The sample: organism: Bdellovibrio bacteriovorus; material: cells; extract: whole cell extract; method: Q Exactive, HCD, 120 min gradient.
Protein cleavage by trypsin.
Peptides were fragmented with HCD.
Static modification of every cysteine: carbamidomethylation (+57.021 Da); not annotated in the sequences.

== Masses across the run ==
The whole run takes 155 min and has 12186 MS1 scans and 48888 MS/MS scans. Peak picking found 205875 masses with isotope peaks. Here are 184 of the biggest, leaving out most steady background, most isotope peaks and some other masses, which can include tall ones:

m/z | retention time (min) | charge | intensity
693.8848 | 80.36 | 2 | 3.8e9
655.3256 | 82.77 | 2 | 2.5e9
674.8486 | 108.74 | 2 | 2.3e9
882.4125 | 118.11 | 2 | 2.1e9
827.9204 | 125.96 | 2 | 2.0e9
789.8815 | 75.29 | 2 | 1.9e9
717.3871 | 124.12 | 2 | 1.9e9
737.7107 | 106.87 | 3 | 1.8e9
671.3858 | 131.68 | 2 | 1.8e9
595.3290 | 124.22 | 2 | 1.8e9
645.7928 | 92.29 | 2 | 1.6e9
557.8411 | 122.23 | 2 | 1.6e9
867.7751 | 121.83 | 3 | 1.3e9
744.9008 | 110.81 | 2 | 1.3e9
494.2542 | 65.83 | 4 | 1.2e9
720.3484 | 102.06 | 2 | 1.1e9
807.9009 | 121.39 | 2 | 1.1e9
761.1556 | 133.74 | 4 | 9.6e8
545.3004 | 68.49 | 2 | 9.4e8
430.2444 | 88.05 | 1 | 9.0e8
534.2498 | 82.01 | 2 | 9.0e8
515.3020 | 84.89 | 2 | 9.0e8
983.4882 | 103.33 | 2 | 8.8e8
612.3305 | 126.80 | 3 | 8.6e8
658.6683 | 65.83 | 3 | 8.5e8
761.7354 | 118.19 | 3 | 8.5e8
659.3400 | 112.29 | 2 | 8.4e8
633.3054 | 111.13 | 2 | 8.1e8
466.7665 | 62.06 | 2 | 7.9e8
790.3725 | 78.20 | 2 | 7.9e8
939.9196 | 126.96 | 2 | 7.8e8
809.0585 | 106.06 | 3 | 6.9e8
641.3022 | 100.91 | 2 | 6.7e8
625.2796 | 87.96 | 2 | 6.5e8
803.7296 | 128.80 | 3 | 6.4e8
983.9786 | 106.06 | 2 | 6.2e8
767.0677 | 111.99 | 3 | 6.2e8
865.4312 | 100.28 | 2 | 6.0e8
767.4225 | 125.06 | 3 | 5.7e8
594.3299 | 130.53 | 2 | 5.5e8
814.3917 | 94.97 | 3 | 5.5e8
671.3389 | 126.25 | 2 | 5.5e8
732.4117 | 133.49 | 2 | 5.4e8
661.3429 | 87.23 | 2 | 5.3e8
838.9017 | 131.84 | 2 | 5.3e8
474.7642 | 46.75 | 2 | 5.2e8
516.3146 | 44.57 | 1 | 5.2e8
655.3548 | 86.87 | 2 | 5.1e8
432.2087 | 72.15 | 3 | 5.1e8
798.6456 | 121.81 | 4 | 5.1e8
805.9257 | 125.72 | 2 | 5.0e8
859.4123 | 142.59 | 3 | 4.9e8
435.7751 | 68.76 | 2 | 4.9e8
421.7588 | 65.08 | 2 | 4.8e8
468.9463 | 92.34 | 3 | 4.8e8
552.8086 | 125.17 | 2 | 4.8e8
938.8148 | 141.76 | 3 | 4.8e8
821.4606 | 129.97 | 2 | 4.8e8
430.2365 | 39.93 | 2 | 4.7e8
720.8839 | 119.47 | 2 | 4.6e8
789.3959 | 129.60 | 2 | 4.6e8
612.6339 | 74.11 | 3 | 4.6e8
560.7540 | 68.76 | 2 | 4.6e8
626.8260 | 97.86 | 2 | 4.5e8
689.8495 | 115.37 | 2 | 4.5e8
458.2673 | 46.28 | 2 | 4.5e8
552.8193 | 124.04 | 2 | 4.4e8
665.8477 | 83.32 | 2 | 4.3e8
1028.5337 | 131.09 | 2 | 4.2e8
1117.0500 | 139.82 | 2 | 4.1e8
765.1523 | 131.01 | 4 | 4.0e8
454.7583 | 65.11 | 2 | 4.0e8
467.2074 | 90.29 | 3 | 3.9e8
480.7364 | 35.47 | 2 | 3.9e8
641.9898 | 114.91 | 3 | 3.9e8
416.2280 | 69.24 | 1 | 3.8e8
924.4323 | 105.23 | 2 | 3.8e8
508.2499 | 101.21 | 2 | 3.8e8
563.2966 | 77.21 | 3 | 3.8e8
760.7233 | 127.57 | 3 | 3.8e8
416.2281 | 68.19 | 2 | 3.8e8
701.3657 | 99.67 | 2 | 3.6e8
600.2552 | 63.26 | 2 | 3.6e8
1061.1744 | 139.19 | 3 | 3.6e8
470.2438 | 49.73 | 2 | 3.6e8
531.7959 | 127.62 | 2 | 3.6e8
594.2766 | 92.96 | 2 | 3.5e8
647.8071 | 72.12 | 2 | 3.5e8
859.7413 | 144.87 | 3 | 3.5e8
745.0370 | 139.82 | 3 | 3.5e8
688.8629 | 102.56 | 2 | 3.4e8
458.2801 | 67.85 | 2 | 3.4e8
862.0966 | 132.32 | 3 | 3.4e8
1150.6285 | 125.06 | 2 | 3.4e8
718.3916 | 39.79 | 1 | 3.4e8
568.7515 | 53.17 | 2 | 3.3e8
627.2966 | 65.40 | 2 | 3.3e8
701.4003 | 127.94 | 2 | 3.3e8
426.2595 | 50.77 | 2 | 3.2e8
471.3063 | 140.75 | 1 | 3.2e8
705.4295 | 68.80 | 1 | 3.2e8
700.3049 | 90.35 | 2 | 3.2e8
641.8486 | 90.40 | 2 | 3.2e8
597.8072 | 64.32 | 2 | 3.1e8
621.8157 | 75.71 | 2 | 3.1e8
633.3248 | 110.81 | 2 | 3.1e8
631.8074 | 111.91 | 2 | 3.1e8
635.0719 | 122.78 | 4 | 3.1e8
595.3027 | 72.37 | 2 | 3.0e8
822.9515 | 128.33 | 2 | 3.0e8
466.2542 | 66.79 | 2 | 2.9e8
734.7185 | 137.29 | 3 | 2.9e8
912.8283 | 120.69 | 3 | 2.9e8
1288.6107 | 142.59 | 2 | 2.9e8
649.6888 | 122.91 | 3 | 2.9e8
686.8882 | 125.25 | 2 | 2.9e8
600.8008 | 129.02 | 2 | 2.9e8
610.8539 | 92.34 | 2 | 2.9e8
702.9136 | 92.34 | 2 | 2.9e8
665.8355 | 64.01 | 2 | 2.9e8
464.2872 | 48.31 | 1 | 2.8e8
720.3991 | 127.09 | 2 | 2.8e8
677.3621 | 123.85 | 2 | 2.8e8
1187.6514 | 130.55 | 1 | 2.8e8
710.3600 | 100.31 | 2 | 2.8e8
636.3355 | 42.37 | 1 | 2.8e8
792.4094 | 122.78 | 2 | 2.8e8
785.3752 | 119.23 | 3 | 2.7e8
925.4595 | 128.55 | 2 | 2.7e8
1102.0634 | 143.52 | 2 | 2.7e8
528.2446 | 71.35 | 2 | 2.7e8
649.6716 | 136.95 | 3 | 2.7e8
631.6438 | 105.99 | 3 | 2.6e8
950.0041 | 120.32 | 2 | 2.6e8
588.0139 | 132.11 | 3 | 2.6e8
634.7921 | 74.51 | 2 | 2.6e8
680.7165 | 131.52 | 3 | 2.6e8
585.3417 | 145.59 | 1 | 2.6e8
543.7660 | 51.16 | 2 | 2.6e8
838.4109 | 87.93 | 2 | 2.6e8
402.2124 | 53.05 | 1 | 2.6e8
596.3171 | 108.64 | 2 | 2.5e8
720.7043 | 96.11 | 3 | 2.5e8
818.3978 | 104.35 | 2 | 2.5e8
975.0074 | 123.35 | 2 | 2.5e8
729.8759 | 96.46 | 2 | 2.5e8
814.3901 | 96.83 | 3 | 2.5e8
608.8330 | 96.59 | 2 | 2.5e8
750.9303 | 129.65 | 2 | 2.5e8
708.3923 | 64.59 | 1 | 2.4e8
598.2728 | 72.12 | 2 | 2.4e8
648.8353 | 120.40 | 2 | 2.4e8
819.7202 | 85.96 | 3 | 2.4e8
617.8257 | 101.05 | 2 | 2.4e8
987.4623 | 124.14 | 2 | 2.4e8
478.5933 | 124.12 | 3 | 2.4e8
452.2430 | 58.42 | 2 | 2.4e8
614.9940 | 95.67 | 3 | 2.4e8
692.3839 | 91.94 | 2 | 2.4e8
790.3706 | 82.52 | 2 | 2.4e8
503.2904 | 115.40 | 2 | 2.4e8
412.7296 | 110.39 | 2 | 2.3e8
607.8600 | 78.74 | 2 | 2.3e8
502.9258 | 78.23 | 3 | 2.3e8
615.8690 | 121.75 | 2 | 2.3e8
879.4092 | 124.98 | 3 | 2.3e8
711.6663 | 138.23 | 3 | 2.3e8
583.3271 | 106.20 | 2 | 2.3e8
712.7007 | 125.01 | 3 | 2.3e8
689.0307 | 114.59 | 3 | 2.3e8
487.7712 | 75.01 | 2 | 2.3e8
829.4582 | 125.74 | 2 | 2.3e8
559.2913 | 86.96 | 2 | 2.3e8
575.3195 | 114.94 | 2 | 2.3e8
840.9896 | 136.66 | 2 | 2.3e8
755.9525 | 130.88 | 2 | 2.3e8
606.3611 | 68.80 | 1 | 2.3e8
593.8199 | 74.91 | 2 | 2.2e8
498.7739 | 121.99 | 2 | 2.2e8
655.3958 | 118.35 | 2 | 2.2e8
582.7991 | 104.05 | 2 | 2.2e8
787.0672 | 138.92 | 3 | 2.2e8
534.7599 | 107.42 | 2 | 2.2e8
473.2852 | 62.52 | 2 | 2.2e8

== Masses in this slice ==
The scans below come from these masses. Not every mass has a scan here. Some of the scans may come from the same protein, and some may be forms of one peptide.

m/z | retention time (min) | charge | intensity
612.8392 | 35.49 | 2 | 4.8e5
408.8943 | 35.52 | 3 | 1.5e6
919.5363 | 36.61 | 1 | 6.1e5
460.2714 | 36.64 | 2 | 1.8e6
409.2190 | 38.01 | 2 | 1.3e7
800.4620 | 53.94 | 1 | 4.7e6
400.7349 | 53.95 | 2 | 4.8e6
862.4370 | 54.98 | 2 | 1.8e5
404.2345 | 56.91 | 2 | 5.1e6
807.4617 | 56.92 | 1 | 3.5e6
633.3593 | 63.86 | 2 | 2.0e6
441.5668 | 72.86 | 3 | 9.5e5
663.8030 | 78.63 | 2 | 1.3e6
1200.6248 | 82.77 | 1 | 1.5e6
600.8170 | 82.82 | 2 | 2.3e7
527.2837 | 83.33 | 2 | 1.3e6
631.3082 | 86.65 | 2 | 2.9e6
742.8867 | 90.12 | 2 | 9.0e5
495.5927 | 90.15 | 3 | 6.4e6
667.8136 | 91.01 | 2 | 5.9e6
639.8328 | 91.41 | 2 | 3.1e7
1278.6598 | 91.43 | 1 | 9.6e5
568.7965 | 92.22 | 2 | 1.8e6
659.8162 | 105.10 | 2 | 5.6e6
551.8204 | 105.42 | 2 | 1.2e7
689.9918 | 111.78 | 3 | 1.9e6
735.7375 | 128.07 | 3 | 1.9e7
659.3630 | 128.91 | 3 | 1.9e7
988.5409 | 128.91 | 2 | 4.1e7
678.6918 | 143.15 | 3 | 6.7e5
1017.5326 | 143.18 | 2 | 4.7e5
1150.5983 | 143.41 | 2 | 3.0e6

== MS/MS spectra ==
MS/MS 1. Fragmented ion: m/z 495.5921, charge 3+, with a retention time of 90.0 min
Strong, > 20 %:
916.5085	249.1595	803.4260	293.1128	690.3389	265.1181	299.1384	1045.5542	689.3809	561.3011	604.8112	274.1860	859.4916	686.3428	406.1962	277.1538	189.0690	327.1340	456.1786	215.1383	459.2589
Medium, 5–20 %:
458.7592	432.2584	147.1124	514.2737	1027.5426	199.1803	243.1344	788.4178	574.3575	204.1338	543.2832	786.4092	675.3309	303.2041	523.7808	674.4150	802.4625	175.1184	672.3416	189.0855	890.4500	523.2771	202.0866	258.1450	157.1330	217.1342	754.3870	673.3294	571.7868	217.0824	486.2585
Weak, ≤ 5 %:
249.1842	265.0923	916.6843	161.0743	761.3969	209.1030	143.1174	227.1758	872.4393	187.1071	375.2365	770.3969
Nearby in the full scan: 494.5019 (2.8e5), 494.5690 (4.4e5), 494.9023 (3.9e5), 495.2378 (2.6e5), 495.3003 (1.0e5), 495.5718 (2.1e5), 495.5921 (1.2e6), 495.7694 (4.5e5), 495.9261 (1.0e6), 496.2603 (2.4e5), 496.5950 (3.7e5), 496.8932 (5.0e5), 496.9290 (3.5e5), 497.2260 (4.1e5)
Best hit: LYYELLEEREK, very strong
Protein: oxoglutarate dehydrogenase (succinyl-transferring) (sucA, Q6MJP2)
Labelled peaks: y1 = 147.1124; internal-LL-CO = 199.1803; internal-EL-CO = 215.1383; internal-LL = 227.1758; internal-EL = 243.1344; a2 = 249.1595; y2-H2O = 258.1450; internal-YE-CO = 265.1181; b2 = 277.1538; internal-YE = 293.1128; internal-YY-CO = 299.1384; internal-YY = 327.1340; internal-YEL = 406.1962; y3 = 432.2584; internal-YYE = 456.1786; y7^2 = 458.7592; y7^2 isotope = 459.2589; y8-H2O^2 = 514.2737; y8^2 = 523.2771; y8^2 isotope = 523.7808; y4-H2O = 543.2832; y4 = 561.3011; y9^2 = 604.8112; y5-H2O = 672.3416; y10^2 = 686.3428; y5 = 690.3389; y6-NH3 = 786.4092; y6 = 803.4260; y7 = 916.5085; y8-H2O = 1027.5426; y8 = 1045.5542

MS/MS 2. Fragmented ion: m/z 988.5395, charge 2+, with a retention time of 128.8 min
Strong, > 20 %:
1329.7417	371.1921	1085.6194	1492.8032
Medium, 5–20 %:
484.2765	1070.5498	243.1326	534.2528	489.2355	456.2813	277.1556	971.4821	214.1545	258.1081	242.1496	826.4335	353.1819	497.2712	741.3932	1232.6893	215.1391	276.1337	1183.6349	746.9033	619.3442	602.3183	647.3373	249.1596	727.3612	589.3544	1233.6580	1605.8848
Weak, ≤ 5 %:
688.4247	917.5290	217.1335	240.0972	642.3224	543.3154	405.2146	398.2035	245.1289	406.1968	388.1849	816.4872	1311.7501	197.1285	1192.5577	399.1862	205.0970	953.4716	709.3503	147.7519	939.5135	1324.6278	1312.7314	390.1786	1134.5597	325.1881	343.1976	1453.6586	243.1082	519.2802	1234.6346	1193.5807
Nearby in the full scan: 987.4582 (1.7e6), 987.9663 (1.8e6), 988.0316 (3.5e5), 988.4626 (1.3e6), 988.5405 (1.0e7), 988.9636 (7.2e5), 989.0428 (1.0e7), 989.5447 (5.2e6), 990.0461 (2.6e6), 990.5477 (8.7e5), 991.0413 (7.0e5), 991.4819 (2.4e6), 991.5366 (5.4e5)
Best hit: LEQIYPFPATQVTEVLK, very strong
Protein: oxoglutarate dehydrogenase (succinyl-transferring) (sucA, Q6MJP2)
Labelled peaks: internal-QI-CO = 214.1545; a2 = 215.1391; internal-PF-CO = 217.1335; internal-EQ-H2O = 240.0972; internal-QI = 242.1496; b2 = 243.1326; internal-PF = 245.1289; internal-IY-CO = 249.1596; internal-EQ = 258.1081; internal-IY = 277.1556; a3 = 343.1976; b3-H2O = 353.1819; b3 = 371.1921; internal-PATQ = 398.2035; internal-QIY = 405.2146; a4 = 456.2813; b4 = 484.2765; internal-PATQV = 497.2712; internal-EQIY = 534.2528; y10^2 = 543.3154; y5 = 589.3544; a5 = 619.3442; internal-PFPATQ = 642.3224; b5 = 647.3373; y6 = 688.4247; b6-NH3 = 727.3612; y13^2 = 746.9033; y7 = 816.4872; y8 = 917.5290; b8-NH3 = 971.4821; y10 = 1085.6194; y11 = 1232.6893; y12 = 1329.7417; y13 = 1492.8032; y14 = 1605.8848

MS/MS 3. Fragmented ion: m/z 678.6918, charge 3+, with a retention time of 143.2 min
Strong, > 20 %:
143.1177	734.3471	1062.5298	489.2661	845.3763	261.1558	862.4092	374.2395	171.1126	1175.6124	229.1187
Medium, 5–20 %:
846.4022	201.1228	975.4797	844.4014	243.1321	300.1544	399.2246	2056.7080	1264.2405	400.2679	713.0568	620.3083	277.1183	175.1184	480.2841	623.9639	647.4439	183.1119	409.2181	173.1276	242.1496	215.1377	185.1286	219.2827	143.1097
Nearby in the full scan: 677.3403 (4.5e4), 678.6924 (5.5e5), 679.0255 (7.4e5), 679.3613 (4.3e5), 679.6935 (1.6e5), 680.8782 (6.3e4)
Best hit: GIEVLEFALSLQNMDLGGK, very strong
Protein: Methylmalonate-semialdehyde dehydrogenase (mmsA, Q6MMT9)
Labelled peaks: a2 = 143.1177; b2 = 171.1126; internal-LS-CO = 173.1276; internal-LS-H2O = 183.1119; internal-AL = 185.1286; internal-LS = 201.1228; internal-IE-CO = 215.1377; internal-EV = 229.1187; internal-LQ = 242.1496; internal-IE = 243.1321; y3 = 261.1558; internal-EF = 277.1183; b3 = 300.1544; y4 = 374.2395; b4 = 399.2246; y5 = 489.2661; y6 = 620.3083; y7 = 734.3471; y8-H2O = 844.4014; y8-NH3 = 845.3763; y8 = 862.4092; y9 = 975.4797; y10 = 1062.5298; y11 = 1175.6124

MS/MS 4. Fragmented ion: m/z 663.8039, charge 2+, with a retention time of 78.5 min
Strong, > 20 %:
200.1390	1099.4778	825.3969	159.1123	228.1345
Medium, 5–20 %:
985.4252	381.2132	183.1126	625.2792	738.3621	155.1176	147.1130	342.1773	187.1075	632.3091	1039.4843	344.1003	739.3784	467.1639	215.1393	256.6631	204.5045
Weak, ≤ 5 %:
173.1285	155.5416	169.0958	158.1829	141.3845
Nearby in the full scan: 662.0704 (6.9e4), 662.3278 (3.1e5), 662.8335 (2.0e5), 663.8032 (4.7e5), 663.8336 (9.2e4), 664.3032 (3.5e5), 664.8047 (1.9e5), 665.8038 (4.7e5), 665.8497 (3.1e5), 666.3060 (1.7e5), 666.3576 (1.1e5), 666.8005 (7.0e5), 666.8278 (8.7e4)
Best hit: NINCSIDESFK, very strong
Protein: Hydroxymethylglutaryl-CoA lyase (mvaB, Q6MHG9)
Labelled peaks: y1 = 147.1130; a2 = 200.1390; b2 = 228.1345; b3 = 342.1773; y3 = 381.2132; y5 = 625.2792; y6 = 738.3621; y7 = 825.3969; y8 = 985.4252; y9 = 1099.4778

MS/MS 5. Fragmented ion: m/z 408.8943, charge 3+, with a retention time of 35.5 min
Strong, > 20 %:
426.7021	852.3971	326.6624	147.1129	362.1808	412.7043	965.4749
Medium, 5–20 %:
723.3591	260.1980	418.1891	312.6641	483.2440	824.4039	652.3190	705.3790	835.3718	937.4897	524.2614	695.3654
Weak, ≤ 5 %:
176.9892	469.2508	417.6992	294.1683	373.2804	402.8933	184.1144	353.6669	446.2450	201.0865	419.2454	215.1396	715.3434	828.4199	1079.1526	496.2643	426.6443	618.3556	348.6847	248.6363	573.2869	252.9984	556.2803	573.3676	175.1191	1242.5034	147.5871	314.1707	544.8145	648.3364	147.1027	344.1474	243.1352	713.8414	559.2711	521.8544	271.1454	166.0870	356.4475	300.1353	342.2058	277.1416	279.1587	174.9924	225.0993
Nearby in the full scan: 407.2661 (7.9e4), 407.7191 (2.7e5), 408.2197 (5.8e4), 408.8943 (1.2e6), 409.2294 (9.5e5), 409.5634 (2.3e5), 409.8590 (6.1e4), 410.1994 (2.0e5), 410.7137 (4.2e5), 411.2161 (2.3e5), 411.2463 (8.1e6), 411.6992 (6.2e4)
Best hit: HRTEQAEIIK, very strong
Protein: oxoglutarate dehydrogenase (succinyl-transferring) (sucA, Q6MJP2)
Labelled peaks: y1 = 147.1129; b2^2 = 147.5871; internal-AE = 201.0865; internal-EI-CO = 215.1396; internal-EI = 243.1352; y2 = 260.1980; b2-NH3 = 277.1416; b2 = 294.1683; internal-AEI = 314.1707; b5^2 = 326.6624; y6-H2O^2 = 342.2058; b6-NH3^2 = 353.6669; b6^2 = 362.1808; y3 = 373.2804; parent-H2O^3 = 402.8933; b7-H2O^2 = 417.6992; b7-NH3^2 = 418.1891; b7^2 = 426.7021; b8^2 = 483.2440; a4 = 496.2643; b4 = 524.2614; y5 = 573.3676; b5 = 652.3190; b6 = 723.3591; a7 = 824.4039; b7-NH3 = 835.3718; b7 = 852.3971; a8 = 937.4897; b8 = 965.4749

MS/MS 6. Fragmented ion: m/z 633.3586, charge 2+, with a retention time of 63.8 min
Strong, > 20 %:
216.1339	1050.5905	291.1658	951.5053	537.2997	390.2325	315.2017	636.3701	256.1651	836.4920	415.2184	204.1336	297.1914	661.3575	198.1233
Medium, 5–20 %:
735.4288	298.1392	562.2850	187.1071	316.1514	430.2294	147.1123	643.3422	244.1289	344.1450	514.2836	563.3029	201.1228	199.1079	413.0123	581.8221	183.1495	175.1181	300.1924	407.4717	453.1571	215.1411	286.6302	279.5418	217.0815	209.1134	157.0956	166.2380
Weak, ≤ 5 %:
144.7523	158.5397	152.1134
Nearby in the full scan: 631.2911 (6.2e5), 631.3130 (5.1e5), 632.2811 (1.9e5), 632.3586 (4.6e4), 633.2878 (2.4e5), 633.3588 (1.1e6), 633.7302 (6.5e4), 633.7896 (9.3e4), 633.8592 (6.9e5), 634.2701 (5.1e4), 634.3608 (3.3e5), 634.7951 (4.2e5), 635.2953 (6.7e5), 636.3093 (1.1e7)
Best hit: SKVDTVVFVSGK, very strong
Protein: oxoglutarate dehydrogenase (succinyl-transferring) (sucA, Q6MJP2)
Labelled peaks: y1 = 147.1123; y2-NH3 = 187.1071; b2-H2O = 198.1233; b2-NH3 = 199.1079; internal-TV = 201.1228; y2 = 204.1336; b2 = 216.1339; internal-DT = 217.0815; internal-VSG = 244.1289; y3 = 291.1658; b3-H2O = 297.1914; internal-VDT-H2O = 298.1392; internal-TVV = 300.1924; b3 = 315.2017; internal-VDT = 316.1514; y4 = 390.2325; internal-VDTV = 415.2184; b4 = 430.2294; y5 = 537.2997; y6 = 636.3701; y7 = 735.4288; y8 = 836.4920; y9 = 951.5053; y10 = 1050.5905

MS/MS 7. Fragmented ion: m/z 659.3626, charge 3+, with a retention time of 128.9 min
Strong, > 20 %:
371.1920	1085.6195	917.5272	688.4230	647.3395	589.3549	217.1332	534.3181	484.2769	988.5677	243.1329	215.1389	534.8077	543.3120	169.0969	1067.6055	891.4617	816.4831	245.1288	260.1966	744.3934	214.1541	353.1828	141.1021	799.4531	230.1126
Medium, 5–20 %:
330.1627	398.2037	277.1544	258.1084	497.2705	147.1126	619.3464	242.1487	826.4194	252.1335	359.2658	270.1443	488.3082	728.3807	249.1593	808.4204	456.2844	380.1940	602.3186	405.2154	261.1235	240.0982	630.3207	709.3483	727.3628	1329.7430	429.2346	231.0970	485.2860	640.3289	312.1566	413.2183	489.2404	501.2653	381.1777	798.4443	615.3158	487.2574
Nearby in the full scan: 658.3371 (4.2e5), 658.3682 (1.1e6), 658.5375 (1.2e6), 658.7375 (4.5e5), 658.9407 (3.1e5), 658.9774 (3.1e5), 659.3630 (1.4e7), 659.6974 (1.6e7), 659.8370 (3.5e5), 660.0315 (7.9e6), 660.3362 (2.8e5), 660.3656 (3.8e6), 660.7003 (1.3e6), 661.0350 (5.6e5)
Same neutral mass as scan 2, at another charge and at about the same time. The peaks in common include scan 2's b5, y5, y6, y7, y8, y10, y10^2 and y12.
Best hit: LEQIYPFPATQVTEVLK, very strong
Protein: oxoglutarate dehydrogenase (succinyl-transferring) (sucA, Q6MJP2)
Labelled peaks: internal-PA-CO = 141.1021; y1 = 147.1126; internal-PA = 169.0969; internal-QI-CO = 214.1541; a2 = 215.1389; internal-PF-CO = 217.1332; internal-TQ = 230.1126; internal-TE = 231.0970; internal-EQ-H2O = 240.0982; internal-QI = 242.1487; b2 = 243.1329; internal-PF = 245.1288; internal-IY-CO = 249.1593; internal-PAT-H2O = 252.1335; internal-EQ = 258.1084; y2 = 260.1966; internal-YP = 261.1235; internal-PAT = 270.1443; internal-IY = 277.1544; b3-H2O = 353.1828; y3 = 359.2658; b3 = 371.1920; internal-PATQ = 398.2037; internal-QIY = 405.2154; internal-PFPA = 413.2183; internal-VTEV = 429.2346; a4 = 456.2844; b4 = 484.2769; y4 = 488.3082; internal-PATQV = 497.2705; y10^2 = 543.3120; y5 = 589.3549; a5 = 619.3464; b5 = 647.3395; y6 = 688.4230; b6-NH3 = 727.3628; b6 = 744.3934; y7-NH3 = 799.4531; y7 = 816.4831; b7 = 891.4617; y8 = 917.5272; y9 = 988.5677; y10-H2O = 1067.6055; y10 = 1085.6195; y12 = 1329.7430

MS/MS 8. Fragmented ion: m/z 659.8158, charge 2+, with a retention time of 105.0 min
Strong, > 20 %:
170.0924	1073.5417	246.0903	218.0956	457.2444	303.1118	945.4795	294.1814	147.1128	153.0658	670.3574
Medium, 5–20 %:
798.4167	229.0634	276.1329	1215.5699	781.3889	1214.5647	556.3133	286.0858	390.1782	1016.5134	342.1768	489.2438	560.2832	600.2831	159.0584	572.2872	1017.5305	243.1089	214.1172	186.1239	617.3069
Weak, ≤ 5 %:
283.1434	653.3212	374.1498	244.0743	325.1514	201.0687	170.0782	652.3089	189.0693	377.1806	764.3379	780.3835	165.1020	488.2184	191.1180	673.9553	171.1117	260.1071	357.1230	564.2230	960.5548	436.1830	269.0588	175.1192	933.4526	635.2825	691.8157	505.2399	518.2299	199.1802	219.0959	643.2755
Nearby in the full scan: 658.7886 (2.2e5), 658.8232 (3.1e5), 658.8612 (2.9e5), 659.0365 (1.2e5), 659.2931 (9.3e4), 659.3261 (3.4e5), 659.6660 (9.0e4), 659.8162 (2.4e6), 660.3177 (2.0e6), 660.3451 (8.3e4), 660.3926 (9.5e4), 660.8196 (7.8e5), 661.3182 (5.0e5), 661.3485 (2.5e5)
Best hit: NMGAFQNVYFK, very strong
Protein: oxoglutarate dehydrogenase (succinyl-transferring) (sucA, Q6MJP2)
Labelled peaks: y1 = 147.1128; internal-NV-CO = 186.1239; internal-MG = 189.0693; internal-NV = 214.1172; a2 = 218.0956; b2-NH3 = 229.0634; internal-QN = 243.1089; b2 = 246.0903; internal-MGA = 260.1071; internal-FQ = 276.1329; b3-NH3 = 286.0858; y2 = 294.1814; b3 = 303.1118; internal-QNV = 342.1768; b4-NH3 = 357.1230; b4 = 374.1498; internal-NVY = 377.1806; internal-FQN = 390.1782; y3 = 457.2444; internal-FQNV = 489.2438; internal-QNVY = 505.2399; y4 = 556.3133; y5 = 670.3574; y6-NH3 = 781.3889; y6 = 798.4167; y7 = 945.4795; y8 = 1016.5134; y9 = 1073.5417

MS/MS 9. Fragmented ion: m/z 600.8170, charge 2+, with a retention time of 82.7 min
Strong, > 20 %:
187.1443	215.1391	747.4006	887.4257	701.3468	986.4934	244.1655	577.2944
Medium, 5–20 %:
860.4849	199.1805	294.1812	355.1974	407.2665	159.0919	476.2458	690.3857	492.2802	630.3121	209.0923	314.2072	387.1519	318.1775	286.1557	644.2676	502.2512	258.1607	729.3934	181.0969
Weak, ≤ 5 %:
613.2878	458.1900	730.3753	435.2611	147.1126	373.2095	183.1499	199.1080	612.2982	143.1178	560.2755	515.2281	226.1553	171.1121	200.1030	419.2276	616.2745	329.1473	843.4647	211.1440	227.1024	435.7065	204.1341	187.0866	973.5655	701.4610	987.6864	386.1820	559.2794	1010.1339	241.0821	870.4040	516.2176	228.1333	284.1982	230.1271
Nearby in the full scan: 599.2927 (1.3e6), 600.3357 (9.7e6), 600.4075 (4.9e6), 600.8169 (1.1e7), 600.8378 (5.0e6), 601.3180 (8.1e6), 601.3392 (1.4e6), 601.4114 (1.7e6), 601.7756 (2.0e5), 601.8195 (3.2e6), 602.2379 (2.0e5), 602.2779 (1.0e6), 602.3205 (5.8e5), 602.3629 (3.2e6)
Best hit: TLVWAQEEPK, very strong
Protein: oxoglutarate dehydrogenase (succinyl-transferring) (sucA, Q6MJP2)
Labelled peaks: y1 = 147.1126; imm. W = 159.0919; a2 = 187.1443; internal-AQ = 200.1030; b2 = 215.1391; y2-H2O = 226.1553; y2 = 244.1655; internal-VW-CO = 258.1607; internal-VW = 286.1557; b3 = 314.2072; internal-AQE = 329.1473; y3-H2O = 355.1974; y3 = 373.2095; internal-WAQ = 386.1820; internal-QEE = 387.1519; y7-NH3^2 = 435.7065; internal-AQEE = 458.1900; y4 = 502.2512; internal-WAQE = 515.2281; y5-H2O = 612.2982; y5-NH3 = 613.2878; y5 = 630.3121; y6 = 701.3468; y7-NH3 = 870.4040; y7 = 887.4257; y8 = 986.4934
Probable second peptide in the scan: EPIIGLTGTNGK [z=2] - y2 = 204.1341; b2 = 227.1024; y3 = 318.1775; y4 = 419.2276; y5 = 476.2458; y6 = 577.2944; y8 = 747.4006; y9 = 860.4849; y10 = 973.5655

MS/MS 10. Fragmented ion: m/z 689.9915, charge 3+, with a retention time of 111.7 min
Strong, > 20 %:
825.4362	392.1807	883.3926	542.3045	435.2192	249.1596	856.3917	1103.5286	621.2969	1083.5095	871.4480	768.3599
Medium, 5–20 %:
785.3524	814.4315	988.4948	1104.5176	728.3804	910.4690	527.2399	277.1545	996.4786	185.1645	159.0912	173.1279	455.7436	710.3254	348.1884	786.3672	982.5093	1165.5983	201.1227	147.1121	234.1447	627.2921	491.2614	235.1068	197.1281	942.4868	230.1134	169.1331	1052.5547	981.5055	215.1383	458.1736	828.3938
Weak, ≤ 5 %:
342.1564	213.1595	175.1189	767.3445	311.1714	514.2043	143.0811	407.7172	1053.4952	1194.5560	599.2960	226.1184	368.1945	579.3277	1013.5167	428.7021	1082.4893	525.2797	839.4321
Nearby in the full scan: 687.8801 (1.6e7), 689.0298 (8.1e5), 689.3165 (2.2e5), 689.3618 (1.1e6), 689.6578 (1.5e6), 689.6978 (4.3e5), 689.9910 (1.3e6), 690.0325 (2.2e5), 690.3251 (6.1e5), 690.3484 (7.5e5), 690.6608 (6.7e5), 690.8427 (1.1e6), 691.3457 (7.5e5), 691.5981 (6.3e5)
Best hit: FGHGDITGAQSLDFWSNSK via the M+1 peak, very strong
Protein: Methylmalonate-semialdehyde dehydrogenase (mmsA, Q6MMT9)
Labelled peaks: y1 = 147.1121; imm. W = 159.0912; internal-TGA = 230.1134; y2 = 234.1447; b3 = 342.1564; y3 = 348.1884; b9^2 = 428.7021; y4 = 435.2192; b5 = 514.2043; b11-H2O^2 = 527.2399; a6 = 599.2960; y5 = 621.2969; b6 = 627.2921; b7-H2O = 710.3254; b8-H2O = 767.3445; y6 = 768.3599; b8 = 785.3524; a9 = 828.3938; b9 = 856.3917; y7 = 883.3926; y8 = 996.4786; y9 = 1083.5095; y10-NH3 = 1194.5560

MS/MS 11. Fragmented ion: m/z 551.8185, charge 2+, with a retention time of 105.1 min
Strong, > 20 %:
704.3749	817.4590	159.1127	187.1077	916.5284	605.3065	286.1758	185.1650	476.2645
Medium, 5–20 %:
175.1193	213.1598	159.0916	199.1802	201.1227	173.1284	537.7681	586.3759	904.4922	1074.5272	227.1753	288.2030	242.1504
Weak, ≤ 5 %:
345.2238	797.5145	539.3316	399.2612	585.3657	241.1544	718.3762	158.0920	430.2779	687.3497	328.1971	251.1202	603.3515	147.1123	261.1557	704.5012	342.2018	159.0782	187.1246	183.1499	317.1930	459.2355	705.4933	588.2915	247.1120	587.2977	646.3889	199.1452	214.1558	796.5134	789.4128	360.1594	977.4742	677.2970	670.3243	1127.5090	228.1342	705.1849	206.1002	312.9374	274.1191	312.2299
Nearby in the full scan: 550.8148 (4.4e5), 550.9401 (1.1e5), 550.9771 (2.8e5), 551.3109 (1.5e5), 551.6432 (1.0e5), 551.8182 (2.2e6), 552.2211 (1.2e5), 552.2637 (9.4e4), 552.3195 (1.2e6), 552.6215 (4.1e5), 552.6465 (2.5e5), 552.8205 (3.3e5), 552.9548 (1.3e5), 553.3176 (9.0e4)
Best hit: SVVIVEMGLR, very strong
Protein: Hydroxymethylglutaryl-CoA lyase (mvaB, Q6MHG9)
Labelled peaks: y1-NH3 = 158.0920; a2 = 159.1127; y1 = 175.1193; internal-VI-CO = 185.1650; b2 = 187.1077; internal-VV = 199.1452; internal-VI = 213.1598; b3 = 286.1758; y2 = 288.2030; internal-VVI = 312.2299; y3-NH3 = 328.1971; internal-IVE = 342.2018; y3 = 345.2238; internal-VEM = 360.1594; b4 = 399.2612; y4-NH3 = 459.2355; y4 = 476.2645; y5-H2O = 587.2977; y5 = 605.3065; y6-NH3 = 687.3497; y6 = 704.3749; y7 = 817.4590; y8 = 916.5284

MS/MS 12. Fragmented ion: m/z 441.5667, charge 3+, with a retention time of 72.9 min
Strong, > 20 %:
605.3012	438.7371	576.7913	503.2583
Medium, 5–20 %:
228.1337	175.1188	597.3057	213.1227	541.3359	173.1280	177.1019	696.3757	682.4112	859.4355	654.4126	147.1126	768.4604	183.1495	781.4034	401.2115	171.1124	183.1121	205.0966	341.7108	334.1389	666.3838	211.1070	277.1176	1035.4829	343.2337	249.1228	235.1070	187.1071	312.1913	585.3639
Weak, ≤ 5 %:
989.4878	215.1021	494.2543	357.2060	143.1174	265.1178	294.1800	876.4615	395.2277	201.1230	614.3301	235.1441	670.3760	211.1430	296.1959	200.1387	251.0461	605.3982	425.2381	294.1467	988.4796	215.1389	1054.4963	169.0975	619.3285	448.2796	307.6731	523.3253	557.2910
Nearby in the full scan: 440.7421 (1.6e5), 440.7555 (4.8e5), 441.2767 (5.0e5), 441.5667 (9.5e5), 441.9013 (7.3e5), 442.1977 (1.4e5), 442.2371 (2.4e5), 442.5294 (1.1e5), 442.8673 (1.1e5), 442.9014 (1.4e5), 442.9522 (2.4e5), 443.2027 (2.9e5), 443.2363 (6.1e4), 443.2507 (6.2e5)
Best hit: LGFEYVGRPER, very strong
Protein: oxoglutarate dehydrogenase (succinyl-transferring) (sucA, Q6MJP2)
Labelled peaks: a2 = 143.1174; b2 = 171.1124; y1 = 175.1188; internal-GF-CO = 177.1019; internal-GF = 205.0966; internal-FE-CO = 249.1228; internal-FE = 277.1176; y5^2 = 307.6731; internal-GFE = 334.1389; y6^2 = 357.2060; y3 = 401.2115; y7^2 = 438.7371; y8-H2O^2 = 494.2543; y8^2 = 503.2583; y9^2 = 576.7913; y5-NH3 = 597.3057; y10^2 = 605.3012; y5 = 614.3301; y6-NH3 = 696.3757; y7-NH3 = 859.4355; y7 = 876.4615; y8-NH3 = 988.4796
Probable second peptide in the scan: LNITPPVK [z=2] - y1 = 147.1126; b2 = 228.1337; y3 = 343.2337; y5 = 541.3359; y6 = 654.4126; y7 = 768.4604

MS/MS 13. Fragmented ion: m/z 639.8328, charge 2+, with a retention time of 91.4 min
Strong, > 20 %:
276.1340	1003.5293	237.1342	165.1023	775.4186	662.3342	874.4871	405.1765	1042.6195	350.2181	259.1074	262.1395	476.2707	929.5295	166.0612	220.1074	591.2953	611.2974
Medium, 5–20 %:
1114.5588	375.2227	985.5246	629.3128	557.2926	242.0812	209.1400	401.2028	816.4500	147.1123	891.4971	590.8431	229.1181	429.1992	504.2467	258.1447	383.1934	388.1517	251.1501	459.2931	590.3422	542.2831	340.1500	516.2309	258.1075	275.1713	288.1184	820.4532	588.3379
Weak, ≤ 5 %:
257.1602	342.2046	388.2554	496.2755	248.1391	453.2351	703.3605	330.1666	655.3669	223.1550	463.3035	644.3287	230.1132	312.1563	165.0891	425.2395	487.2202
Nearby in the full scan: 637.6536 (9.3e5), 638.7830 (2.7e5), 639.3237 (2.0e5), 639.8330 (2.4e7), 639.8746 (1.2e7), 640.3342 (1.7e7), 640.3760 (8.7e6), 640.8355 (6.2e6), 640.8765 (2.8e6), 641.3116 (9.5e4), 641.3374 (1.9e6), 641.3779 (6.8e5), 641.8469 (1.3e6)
Best hit: FQEVIADTIDK, very strong
Protein: oxoglutarate dehydrogenase (succinyl-transferring) (sucA, Q6MJP2)
Labelled peaks: y1 = 147.1123; internal-EV = 229.1181; internal-QE-CO = 230.1132; a2 = 248.1391; internal-QE = 258.1075; b2-NH3 = 259.1074; y2 = 262.1395; b2 = 276.1340; internal-ADT = 288.1184; internal-DTI-H2O = 312.1563; internal-DTI = 330.1666; internal-EVI = 342.2046; y3 = 375.2227; b3-NH3 = 388.1517; internal-IADT = 401.2028; b3 = 405.1765; y4 = 476.2707; b4-NH3 = 487.2202; b4 = 504.2467; y10-H2O^2 = 557.2926; y5 = 591.2953; y6-H2O = 644.3287; y6 = 662.3342; y7 = 775.4186; y8 = 874.4871; y9-H2O = 985.5246; y9 = 1003.5293
Probable second peptide in the scan: VHLLLDEALQK [z=2] - b2 = 237.1342; y2 = 275.1713; b3 = 350.2181; y3 = 388.2554; y4 = 459.2931; b4 = 463.3035; y5 = 588.3379; y6 = 703.3605; y7 = 816.4500; b7 = 820.4532; b8 = 891.4971; y8 = 929.5295; y9 = 1042.6195

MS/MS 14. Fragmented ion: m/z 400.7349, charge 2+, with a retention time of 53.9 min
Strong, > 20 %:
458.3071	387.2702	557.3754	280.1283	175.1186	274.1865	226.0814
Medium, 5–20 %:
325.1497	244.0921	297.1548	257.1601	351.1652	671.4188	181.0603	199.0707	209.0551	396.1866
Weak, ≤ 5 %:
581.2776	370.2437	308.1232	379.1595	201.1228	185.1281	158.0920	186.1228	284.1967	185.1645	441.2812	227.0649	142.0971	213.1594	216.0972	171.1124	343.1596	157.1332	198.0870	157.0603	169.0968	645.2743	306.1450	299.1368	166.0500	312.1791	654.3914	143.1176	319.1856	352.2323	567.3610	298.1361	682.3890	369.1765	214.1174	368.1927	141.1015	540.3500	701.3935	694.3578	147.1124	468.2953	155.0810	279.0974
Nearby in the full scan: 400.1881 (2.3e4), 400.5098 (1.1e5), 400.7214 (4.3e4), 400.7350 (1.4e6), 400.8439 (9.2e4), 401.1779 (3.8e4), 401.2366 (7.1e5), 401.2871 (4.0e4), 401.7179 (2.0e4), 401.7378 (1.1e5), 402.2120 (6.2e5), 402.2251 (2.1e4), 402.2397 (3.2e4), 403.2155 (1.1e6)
Best hit: ENVALVR, very strong
Protein: oxoglutarate dehydrogenase (succinyl-transferring) (sucA, Q6MJP2)
Labelled peaks: internal-VA-CO = 143.1176; internal-AL-CO = 157.1332; y1-NH3 = 158.0920; internal-VA = 171.1124; y1 = 175.1186; internal-AL = 185.1281; internal-LV-CO = 185.1645; internal-NV-CO = 186.1228; internal-LV = 213.1594; internal-NV = 214.1174; a2 = 216.0972; b2-H2O = 226.0814; b2-NH3 = 227.0649; b2 = 244.0921; y2-NH3 = 257.1601; y2 = 274.1865; internal-VAL = 284.1967; b3-H2O = 325.1497; b3 = 343.1596; y3-NH3 = 370.2437; y3 = 387.2702; b4-H2O = 396.1866; y4-NH3 = 441.2812; y4 = 458.3071; y5-NH3 = 540.3500; y5 = 557.3754; y6-NH3 = 654.3914; y6 = 671.4188

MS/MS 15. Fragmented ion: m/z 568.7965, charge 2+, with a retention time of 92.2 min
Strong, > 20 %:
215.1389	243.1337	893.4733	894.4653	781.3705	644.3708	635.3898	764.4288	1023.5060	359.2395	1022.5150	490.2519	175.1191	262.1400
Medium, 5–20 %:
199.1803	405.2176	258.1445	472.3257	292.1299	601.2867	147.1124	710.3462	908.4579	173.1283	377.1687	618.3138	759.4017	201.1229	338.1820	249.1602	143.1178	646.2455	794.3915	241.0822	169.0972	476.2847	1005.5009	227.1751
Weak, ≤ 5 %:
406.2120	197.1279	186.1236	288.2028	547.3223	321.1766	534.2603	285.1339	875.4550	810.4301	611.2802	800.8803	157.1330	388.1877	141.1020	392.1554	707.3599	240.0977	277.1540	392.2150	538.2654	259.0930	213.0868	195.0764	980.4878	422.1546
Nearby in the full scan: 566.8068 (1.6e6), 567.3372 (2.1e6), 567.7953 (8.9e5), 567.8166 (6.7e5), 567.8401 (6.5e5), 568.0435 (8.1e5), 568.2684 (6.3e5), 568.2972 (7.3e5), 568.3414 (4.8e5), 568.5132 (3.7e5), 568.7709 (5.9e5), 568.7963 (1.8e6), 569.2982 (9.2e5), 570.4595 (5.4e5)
Best hit: IEIYQLDDK, very strong
Protein: YaeQ family protein (Bd1384, Q6MN76)
Labelled peaks: y1 = 147.1124; a2 = 215.1389; b2 = 243.1337; internal-IY-CO = 249.1602; y2 = 262.1400; internal-IY = 277.1540; internal-YQ = 292.1299; y3 = 377.1687; internal-IYQ = 405.2176; y4 = 490.2519; internal-EIYQ = 534.2603; y5-NH3 = 601.2867; y5 = 618.3138; y6 = 781.3705; b7 = 875.4550; y7 = 894.4653; y8-H2O = 1005.5009; y8 = 1023.5060

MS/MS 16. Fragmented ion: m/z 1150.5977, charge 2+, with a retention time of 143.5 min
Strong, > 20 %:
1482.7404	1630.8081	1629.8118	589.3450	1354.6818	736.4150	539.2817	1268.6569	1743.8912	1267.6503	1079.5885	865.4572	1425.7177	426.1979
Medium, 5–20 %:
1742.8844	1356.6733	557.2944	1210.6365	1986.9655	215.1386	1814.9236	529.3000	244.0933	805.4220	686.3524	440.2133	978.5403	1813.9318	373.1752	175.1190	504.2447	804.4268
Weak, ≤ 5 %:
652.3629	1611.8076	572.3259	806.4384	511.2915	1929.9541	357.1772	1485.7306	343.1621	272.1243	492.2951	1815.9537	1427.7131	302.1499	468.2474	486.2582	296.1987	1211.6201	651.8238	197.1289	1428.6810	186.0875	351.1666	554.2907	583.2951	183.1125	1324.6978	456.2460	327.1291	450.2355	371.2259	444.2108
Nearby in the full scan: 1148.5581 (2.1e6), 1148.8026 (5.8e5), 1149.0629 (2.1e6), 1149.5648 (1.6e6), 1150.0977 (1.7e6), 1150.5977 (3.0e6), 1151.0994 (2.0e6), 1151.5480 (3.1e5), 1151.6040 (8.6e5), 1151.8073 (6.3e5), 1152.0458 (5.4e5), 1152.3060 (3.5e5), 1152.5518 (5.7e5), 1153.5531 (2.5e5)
Best hit: unassigned

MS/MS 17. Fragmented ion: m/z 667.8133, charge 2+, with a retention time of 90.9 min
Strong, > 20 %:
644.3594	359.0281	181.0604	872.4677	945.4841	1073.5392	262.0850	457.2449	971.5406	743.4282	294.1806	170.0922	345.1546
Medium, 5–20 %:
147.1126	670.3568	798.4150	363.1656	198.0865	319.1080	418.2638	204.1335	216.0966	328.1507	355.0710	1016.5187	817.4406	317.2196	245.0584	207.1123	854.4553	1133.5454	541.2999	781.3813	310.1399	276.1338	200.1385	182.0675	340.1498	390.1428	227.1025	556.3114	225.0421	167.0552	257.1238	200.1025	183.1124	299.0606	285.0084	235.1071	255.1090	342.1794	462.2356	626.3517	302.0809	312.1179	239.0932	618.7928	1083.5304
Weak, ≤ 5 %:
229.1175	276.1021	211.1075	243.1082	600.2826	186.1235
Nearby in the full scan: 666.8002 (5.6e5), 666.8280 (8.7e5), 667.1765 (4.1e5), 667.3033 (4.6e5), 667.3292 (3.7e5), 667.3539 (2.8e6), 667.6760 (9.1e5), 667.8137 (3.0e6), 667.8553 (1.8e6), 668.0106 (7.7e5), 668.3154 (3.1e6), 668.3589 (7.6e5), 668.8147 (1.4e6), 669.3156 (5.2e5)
Against scan 8, the neutral mass is about 16.00 Da heavier. Shared peaks include scan 8's y2, y3, y4, y5, y6, y7, y8 and y9. Moved by the same mass: scan 8's b2 to 262.0850, b3 to 319.1080, b4 to 390.1428.
Best hit: NM[Oxidation]GAFQNVYFK, very strong
Protein: oxoglutarate dehydrogenase (succinyl-transferring) (sucA, Q6MJP2)
Labelled peaks: y1 = 147.1126; b2-CH4SO = 198.0865; b2-NH3 = 245.0584; b3-CH4SO = 255.1090; b2 = 262.0850; internal-M[Oxidation]GA = 276.1021; internal-GAF = 276.1338; y2 = 294.1806; b3-NH3 = 302.0809; b3 = 319.1080; internal-QNV = 342.1794; b4 = 390.1428; y3 = 457.2449; y4 = 556.3114; y5 = 670.3568; y6-NH3 = 781.3813; y6 = 798.4150; y7 = 945.4841; y8 = 1016.5187; y9 = 1073.5392

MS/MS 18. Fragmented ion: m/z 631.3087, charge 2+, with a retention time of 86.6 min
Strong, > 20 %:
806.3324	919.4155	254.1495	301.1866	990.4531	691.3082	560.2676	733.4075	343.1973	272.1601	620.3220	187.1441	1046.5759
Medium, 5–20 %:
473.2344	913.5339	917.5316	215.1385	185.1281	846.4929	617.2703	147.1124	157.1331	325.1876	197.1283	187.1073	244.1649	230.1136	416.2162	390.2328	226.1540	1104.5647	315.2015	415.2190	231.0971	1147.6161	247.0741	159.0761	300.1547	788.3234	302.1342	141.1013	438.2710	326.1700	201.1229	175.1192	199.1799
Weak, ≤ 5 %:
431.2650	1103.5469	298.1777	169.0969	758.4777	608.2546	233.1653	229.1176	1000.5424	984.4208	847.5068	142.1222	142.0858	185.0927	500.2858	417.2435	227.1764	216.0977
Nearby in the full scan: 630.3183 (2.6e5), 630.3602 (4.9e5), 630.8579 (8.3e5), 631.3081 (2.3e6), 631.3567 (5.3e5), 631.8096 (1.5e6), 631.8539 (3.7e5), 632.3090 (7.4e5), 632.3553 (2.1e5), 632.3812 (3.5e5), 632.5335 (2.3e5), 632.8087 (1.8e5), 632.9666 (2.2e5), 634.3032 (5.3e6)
Best hit: GTLALDMSGDGPK, very strong
Protein: Uncharacterized protein (B9G79_09625, A0A1Z3NDF4)
Labelled peaks: y1 = 147.1124; internal-LA-CO = 157.1331; b2 = 159.0761; internal-LA = 185.1281; internal-TL-CO = 187.1441; internal-TL-H2O = 197.1283; internal-LD-CO = 201.1229; internal-TL = 215.1385; y2-H2O = 226.1540; internal-LD = 229.1176; y2 = 244.1649; internal-DM = 247.0741; b3-H2O = 254.1495; b3 = 272.1601; internal-ALD = 300.1547; y3 = 301.1866; a4 = 315.2015; b4-H2O = 325.1876; b4 = 343.1973; y4 = 416.2162; b5-H2O = 438.2710; y5 = 473.2344; y6 = 560.2676; y7 = 691.3082; y8-H2O = 788.3234; y8 = 806.3324; y9 = 919.4155; y10 = 990.4531; y11 = 1103.5469

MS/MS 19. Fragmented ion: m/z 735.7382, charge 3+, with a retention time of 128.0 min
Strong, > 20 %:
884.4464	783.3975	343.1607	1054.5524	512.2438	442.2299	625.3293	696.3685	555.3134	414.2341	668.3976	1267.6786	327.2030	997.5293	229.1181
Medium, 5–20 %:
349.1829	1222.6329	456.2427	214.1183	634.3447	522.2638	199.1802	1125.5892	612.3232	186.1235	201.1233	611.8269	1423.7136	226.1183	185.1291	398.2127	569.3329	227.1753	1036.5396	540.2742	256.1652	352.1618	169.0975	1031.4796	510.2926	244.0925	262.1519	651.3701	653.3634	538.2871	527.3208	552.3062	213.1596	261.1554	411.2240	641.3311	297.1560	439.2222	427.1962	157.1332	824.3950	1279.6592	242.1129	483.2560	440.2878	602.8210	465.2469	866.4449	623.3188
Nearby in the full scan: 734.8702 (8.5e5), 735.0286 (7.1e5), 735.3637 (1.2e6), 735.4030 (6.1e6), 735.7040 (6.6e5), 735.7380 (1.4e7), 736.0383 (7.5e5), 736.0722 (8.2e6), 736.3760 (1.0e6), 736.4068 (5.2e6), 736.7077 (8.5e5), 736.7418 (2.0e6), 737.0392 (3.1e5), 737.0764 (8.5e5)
Best hit: VENVIIIGSGPAGLTSAIYSSR via the M+1 peak, strong
Protein: Thioredoxin reductase (trxB, Q6MQT7)
Labelled peaks: internal-AI-CO = 157.1332; internal-PA = 169.0975; internal-AI = 185.1291; internal-NV-CO = 186.1235; internal-II-CO = 199.1802; a2 = 201.1233; internal-VI = 213.1596; internal-NV = 214.1183; internal-GPA = 226.1183; internal-II = 227.1753; b2 = 229.1181; internal-SGP = 242.1129; internal-EN = 244.0925; y2 = 262.1519; internal-NVI = 327.2030; b3 = 343.1607; y3 = 349.1829; a4 = 414.2341; internal-NVII = 440.2878; b4 = 442.2299; internal-ENVI = 456.2427; y4 = 512.2438; a5 = 527.3208; b5-NH3 = 538.2871; b5 = 555.3134; y12-H2O^2 = 602.8210; y12^2 = 611.8269; y12^2 isotope = 612.3232; y5 = 625.3293; b6-NH3 = 651.3701; b6 = 668.3976; y6 = 696.3685; y7 = 783.3975; y8 = 884.4464; y9 = 997.5293; y10-H2O = 1036.5396; y10 = 1054.5524; y11 = 1125.5892; y12 = 1222.6329; y13 = 1279.6592; y15 = 1423.7136

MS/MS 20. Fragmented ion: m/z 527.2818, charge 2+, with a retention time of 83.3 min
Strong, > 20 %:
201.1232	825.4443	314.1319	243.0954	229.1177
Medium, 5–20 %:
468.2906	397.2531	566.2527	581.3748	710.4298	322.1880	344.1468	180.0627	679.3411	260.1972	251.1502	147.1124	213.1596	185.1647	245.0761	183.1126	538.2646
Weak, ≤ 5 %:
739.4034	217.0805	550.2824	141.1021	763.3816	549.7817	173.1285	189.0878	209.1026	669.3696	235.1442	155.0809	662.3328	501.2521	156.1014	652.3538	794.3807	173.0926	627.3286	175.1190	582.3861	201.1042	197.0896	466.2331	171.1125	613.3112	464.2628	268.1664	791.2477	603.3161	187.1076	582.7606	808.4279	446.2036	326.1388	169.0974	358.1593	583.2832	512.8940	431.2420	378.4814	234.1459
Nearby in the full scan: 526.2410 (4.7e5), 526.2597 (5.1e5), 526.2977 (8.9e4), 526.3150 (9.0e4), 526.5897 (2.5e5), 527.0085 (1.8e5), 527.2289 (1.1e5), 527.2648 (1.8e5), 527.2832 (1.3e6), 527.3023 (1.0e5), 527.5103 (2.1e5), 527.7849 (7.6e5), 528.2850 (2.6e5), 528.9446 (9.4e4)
Best hit: DLDEIAHLK, very strong
Protein: Methylmalonate-semialdehyde dehydrogenase (mmsA, Q6MMT9)
Labelled peaks: y1 = 147.1124; a2 = 201.1232; internal-AH = 209.1026; internal-DE-CO = 217.0805; b2 = 229.1177; internal-DE = 245.0761; internal-HL = 251.1502; y2 = 260.1972; internal-IAH = 322.1880; b3-H2O = 326.1388; b3 = 344.1468; internal-LDE = 358.1593; y3 = 397.2531; y4 = 468.2906; y5 = 581.3748; y6 = 710.4298; b7 = 794.3807; y7-NH3 = 808.4279; y7 = 825.4443

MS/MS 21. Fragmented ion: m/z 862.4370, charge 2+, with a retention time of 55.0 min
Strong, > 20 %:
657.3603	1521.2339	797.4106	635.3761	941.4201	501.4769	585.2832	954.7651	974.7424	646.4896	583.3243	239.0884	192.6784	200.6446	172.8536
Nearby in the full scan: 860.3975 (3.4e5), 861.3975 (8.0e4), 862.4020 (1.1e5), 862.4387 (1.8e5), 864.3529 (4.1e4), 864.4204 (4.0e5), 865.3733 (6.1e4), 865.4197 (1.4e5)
Best hit: none found

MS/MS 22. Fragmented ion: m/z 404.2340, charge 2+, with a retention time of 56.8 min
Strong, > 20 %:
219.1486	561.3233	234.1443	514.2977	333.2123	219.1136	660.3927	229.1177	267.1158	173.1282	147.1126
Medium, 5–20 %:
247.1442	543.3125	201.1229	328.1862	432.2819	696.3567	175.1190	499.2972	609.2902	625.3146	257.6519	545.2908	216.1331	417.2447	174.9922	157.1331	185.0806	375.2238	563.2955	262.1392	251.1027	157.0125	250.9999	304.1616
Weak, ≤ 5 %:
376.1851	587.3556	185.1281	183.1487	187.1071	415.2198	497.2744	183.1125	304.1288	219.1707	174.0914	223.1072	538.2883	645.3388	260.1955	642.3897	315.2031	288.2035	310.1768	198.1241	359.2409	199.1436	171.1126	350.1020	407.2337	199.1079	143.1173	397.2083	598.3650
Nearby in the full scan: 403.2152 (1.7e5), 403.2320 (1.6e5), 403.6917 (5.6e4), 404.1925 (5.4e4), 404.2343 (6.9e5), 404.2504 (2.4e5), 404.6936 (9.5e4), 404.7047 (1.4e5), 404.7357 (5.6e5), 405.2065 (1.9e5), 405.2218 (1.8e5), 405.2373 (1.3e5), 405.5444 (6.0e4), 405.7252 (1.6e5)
Best hit: FVEVVSK, very strong
Protein: oxoglutarate dehydrogenase (succinyl-transferring) (sucA, Q6MJP2)
Labelled peaks: y1 = 147.1126; internal-VS = 187.1071; internal-VV = 199.1436; internal-VE-CO = 201.1229; y2-H2O = 216.1331; a2 = 219.1486; internal-VE = 229.1177; y2 = 234.1443; b2 = 247.1442; internal-VEV-H2O = 310.1768; y3-H2O = 315.2031; internal-VEV = 328.1862; y3 = 333.2123; b3 = 376.1851; internal-EVVS = 415.2198; y4 = 432.2819; y5-H2O = 543.3125; y5 = 561.3233; y6 = 660.3927

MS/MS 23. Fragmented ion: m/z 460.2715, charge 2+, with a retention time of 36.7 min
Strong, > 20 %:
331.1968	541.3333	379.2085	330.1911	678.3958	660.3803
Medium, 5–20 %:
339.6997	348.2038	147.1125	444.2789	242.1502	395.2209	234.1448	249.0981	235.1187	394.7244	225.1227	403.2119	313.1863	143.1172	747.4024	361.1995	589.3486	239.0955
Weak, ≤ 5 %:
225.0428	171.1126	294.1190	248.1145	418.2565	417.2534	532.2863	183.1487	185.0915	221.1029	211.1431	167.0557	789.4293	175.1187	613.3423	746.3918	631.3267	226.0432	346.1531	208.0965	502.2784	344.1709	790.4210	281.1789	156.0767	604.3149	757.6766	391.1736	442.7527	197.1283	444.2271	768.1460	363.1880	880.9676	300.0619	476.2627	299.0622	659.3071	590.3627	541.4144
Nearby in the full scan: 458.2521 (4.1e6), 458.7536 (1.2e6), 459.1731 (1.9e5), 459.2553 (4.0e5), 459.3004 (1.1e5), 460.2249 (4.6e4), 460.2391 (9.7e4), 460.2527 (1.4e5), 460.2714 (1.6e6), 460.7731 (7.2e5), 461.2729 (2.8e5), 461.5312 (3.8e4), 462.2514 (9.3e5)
Best hit: IQHPLPSK, very strong
Protein: Hydroxymethylglutaryl-CoA lyase (mvaB, Q6MHG9)
Labelled peaks: y1 = 147.1125; internal-PL-CO = 183.1487; internal-PS = 185.0915; internal-PL = 211.1431; b2-NH3 = 225.1227; y2 = 234.1448; internal-HP = 235.1187; b2 = 242.1502; y3-H2O = 313.1863; y3 = 331.1968; y6^2 = 339.6997; internal-HPL = 348.2038; b3-H2O = 361.1995; b3 = 379.2085; y7-H2O^2 = 394.7244; y7-NH3^2 = 395.2209; y4 = 444.2789; b4 = 476.2627; y5 = 541.3333; b5 = 589.3486; y6-H2O = 660.3803; y6 = 678.3958; y7-NH3 = 789.4293

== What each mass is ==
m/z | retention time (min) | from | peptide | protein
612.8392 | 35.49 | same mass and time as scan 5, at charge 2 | HRTEQAEIIK | sucA
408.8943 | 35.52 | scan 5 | HRTEQAEIIK | sucA
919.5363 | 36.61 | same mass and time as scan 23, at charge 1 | IQHPLPSK | mvaB
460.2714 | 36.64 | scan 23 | IQHPLPSK | mvaB
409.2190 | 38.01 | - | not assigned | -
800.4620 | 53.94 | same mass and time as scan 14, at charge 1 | ENVALVR | sucA
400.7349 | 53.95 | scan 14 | ENVALVR | sucA
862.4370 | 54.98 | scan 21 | not assigned | -
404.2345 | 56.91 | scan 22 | FVEVVSK | sucA
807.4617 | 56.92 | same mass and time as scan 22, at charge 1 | FVEVVSK | sucA
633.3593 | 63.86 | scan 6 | SKVDTVVFVSGK | sucA
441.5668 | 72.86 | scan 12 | LGFEYVGRPER | sucA
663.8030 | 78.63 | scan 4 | NINCSIDESFK | mvaB
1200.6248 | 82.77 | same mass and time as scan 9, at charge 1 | TLVWAQEEPK | sucA
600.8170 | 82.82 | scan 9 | TLVWAQEEPK | sucA
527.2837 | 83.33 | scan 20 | DLDEIAHLK | mmsA
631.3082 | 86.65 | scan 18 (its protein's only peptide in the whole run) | GTLALDMSGDGPK | Uncharacterized protein (A0A1Z3NDF4) (rests on one peptide)
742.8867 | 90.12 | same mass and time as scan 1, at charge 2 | LYYELLEEREK | sucA
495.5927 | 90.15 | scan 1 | LYYELLEEREK | sucA
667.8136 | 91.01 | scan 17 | NM[Oxidation]GAFQNVYFK | sucA
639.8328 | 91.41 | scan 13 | FQEVIADTIDK | sucA
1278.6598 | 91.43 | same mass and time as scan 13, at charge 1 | FQEVIADTIDK | sucA
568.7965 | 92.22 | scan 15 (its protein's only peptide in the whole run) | IEIYQLDDK | YaeQ family protein (Q6MN76) (rests on one peptide)
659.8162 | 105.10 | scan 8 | NMGAFQNVYFK | sucA
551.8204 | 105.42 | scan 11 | SVVIVEMGLR | mvaB
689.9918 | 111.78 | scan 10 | FGHGDITGAQSLDFWSNSK via the M+1 peak | mmsA
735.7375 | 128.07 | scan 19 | VENVIIIGSGPAGLTSAIYSSR via the M+1 peak | trxB
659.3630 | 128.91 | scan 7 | LEQIYPFPATQVTEVLK | sucA
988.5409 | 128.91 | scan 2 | LEQIYPFPATQVTEVLK | sucA
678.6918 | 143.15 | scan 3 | GIEVLEFALSLQNMDLGGK | mmsA
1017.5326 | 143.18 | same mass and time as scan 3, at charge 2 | GIEVLEFALSLQNMDLGGK | mmsA
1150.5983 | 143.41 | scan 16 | not assigned | -

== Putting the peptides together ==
- Scans 1, 2, 5, 6, 7, 8, 9, 12, 13, 14, 17 and 22: 10 peptides of oxoglutarate dehydrogenase (succinyl-transferring) (sucA, Q6MJP2). These scans cover residues 767-800, 804-827, 834-861, 866-876 and 887-896 of its 901 residues.
- Scans 3, 10 and 20: 3 peptides of Methylmalonate-semialdehyde dehydrogenase (mmsA, Q6MMT9). These scans cover residues 86-94, 112-130 and 457-475 of its 491 residues.
- Scans 4, 11 and 23: 3 peptides of Hydroxymethylglutaryl-CoA lyase (mvaB, Q6MHG9). These scans cover residues 4-13, 117-127 and 289-296 of its 311 residues.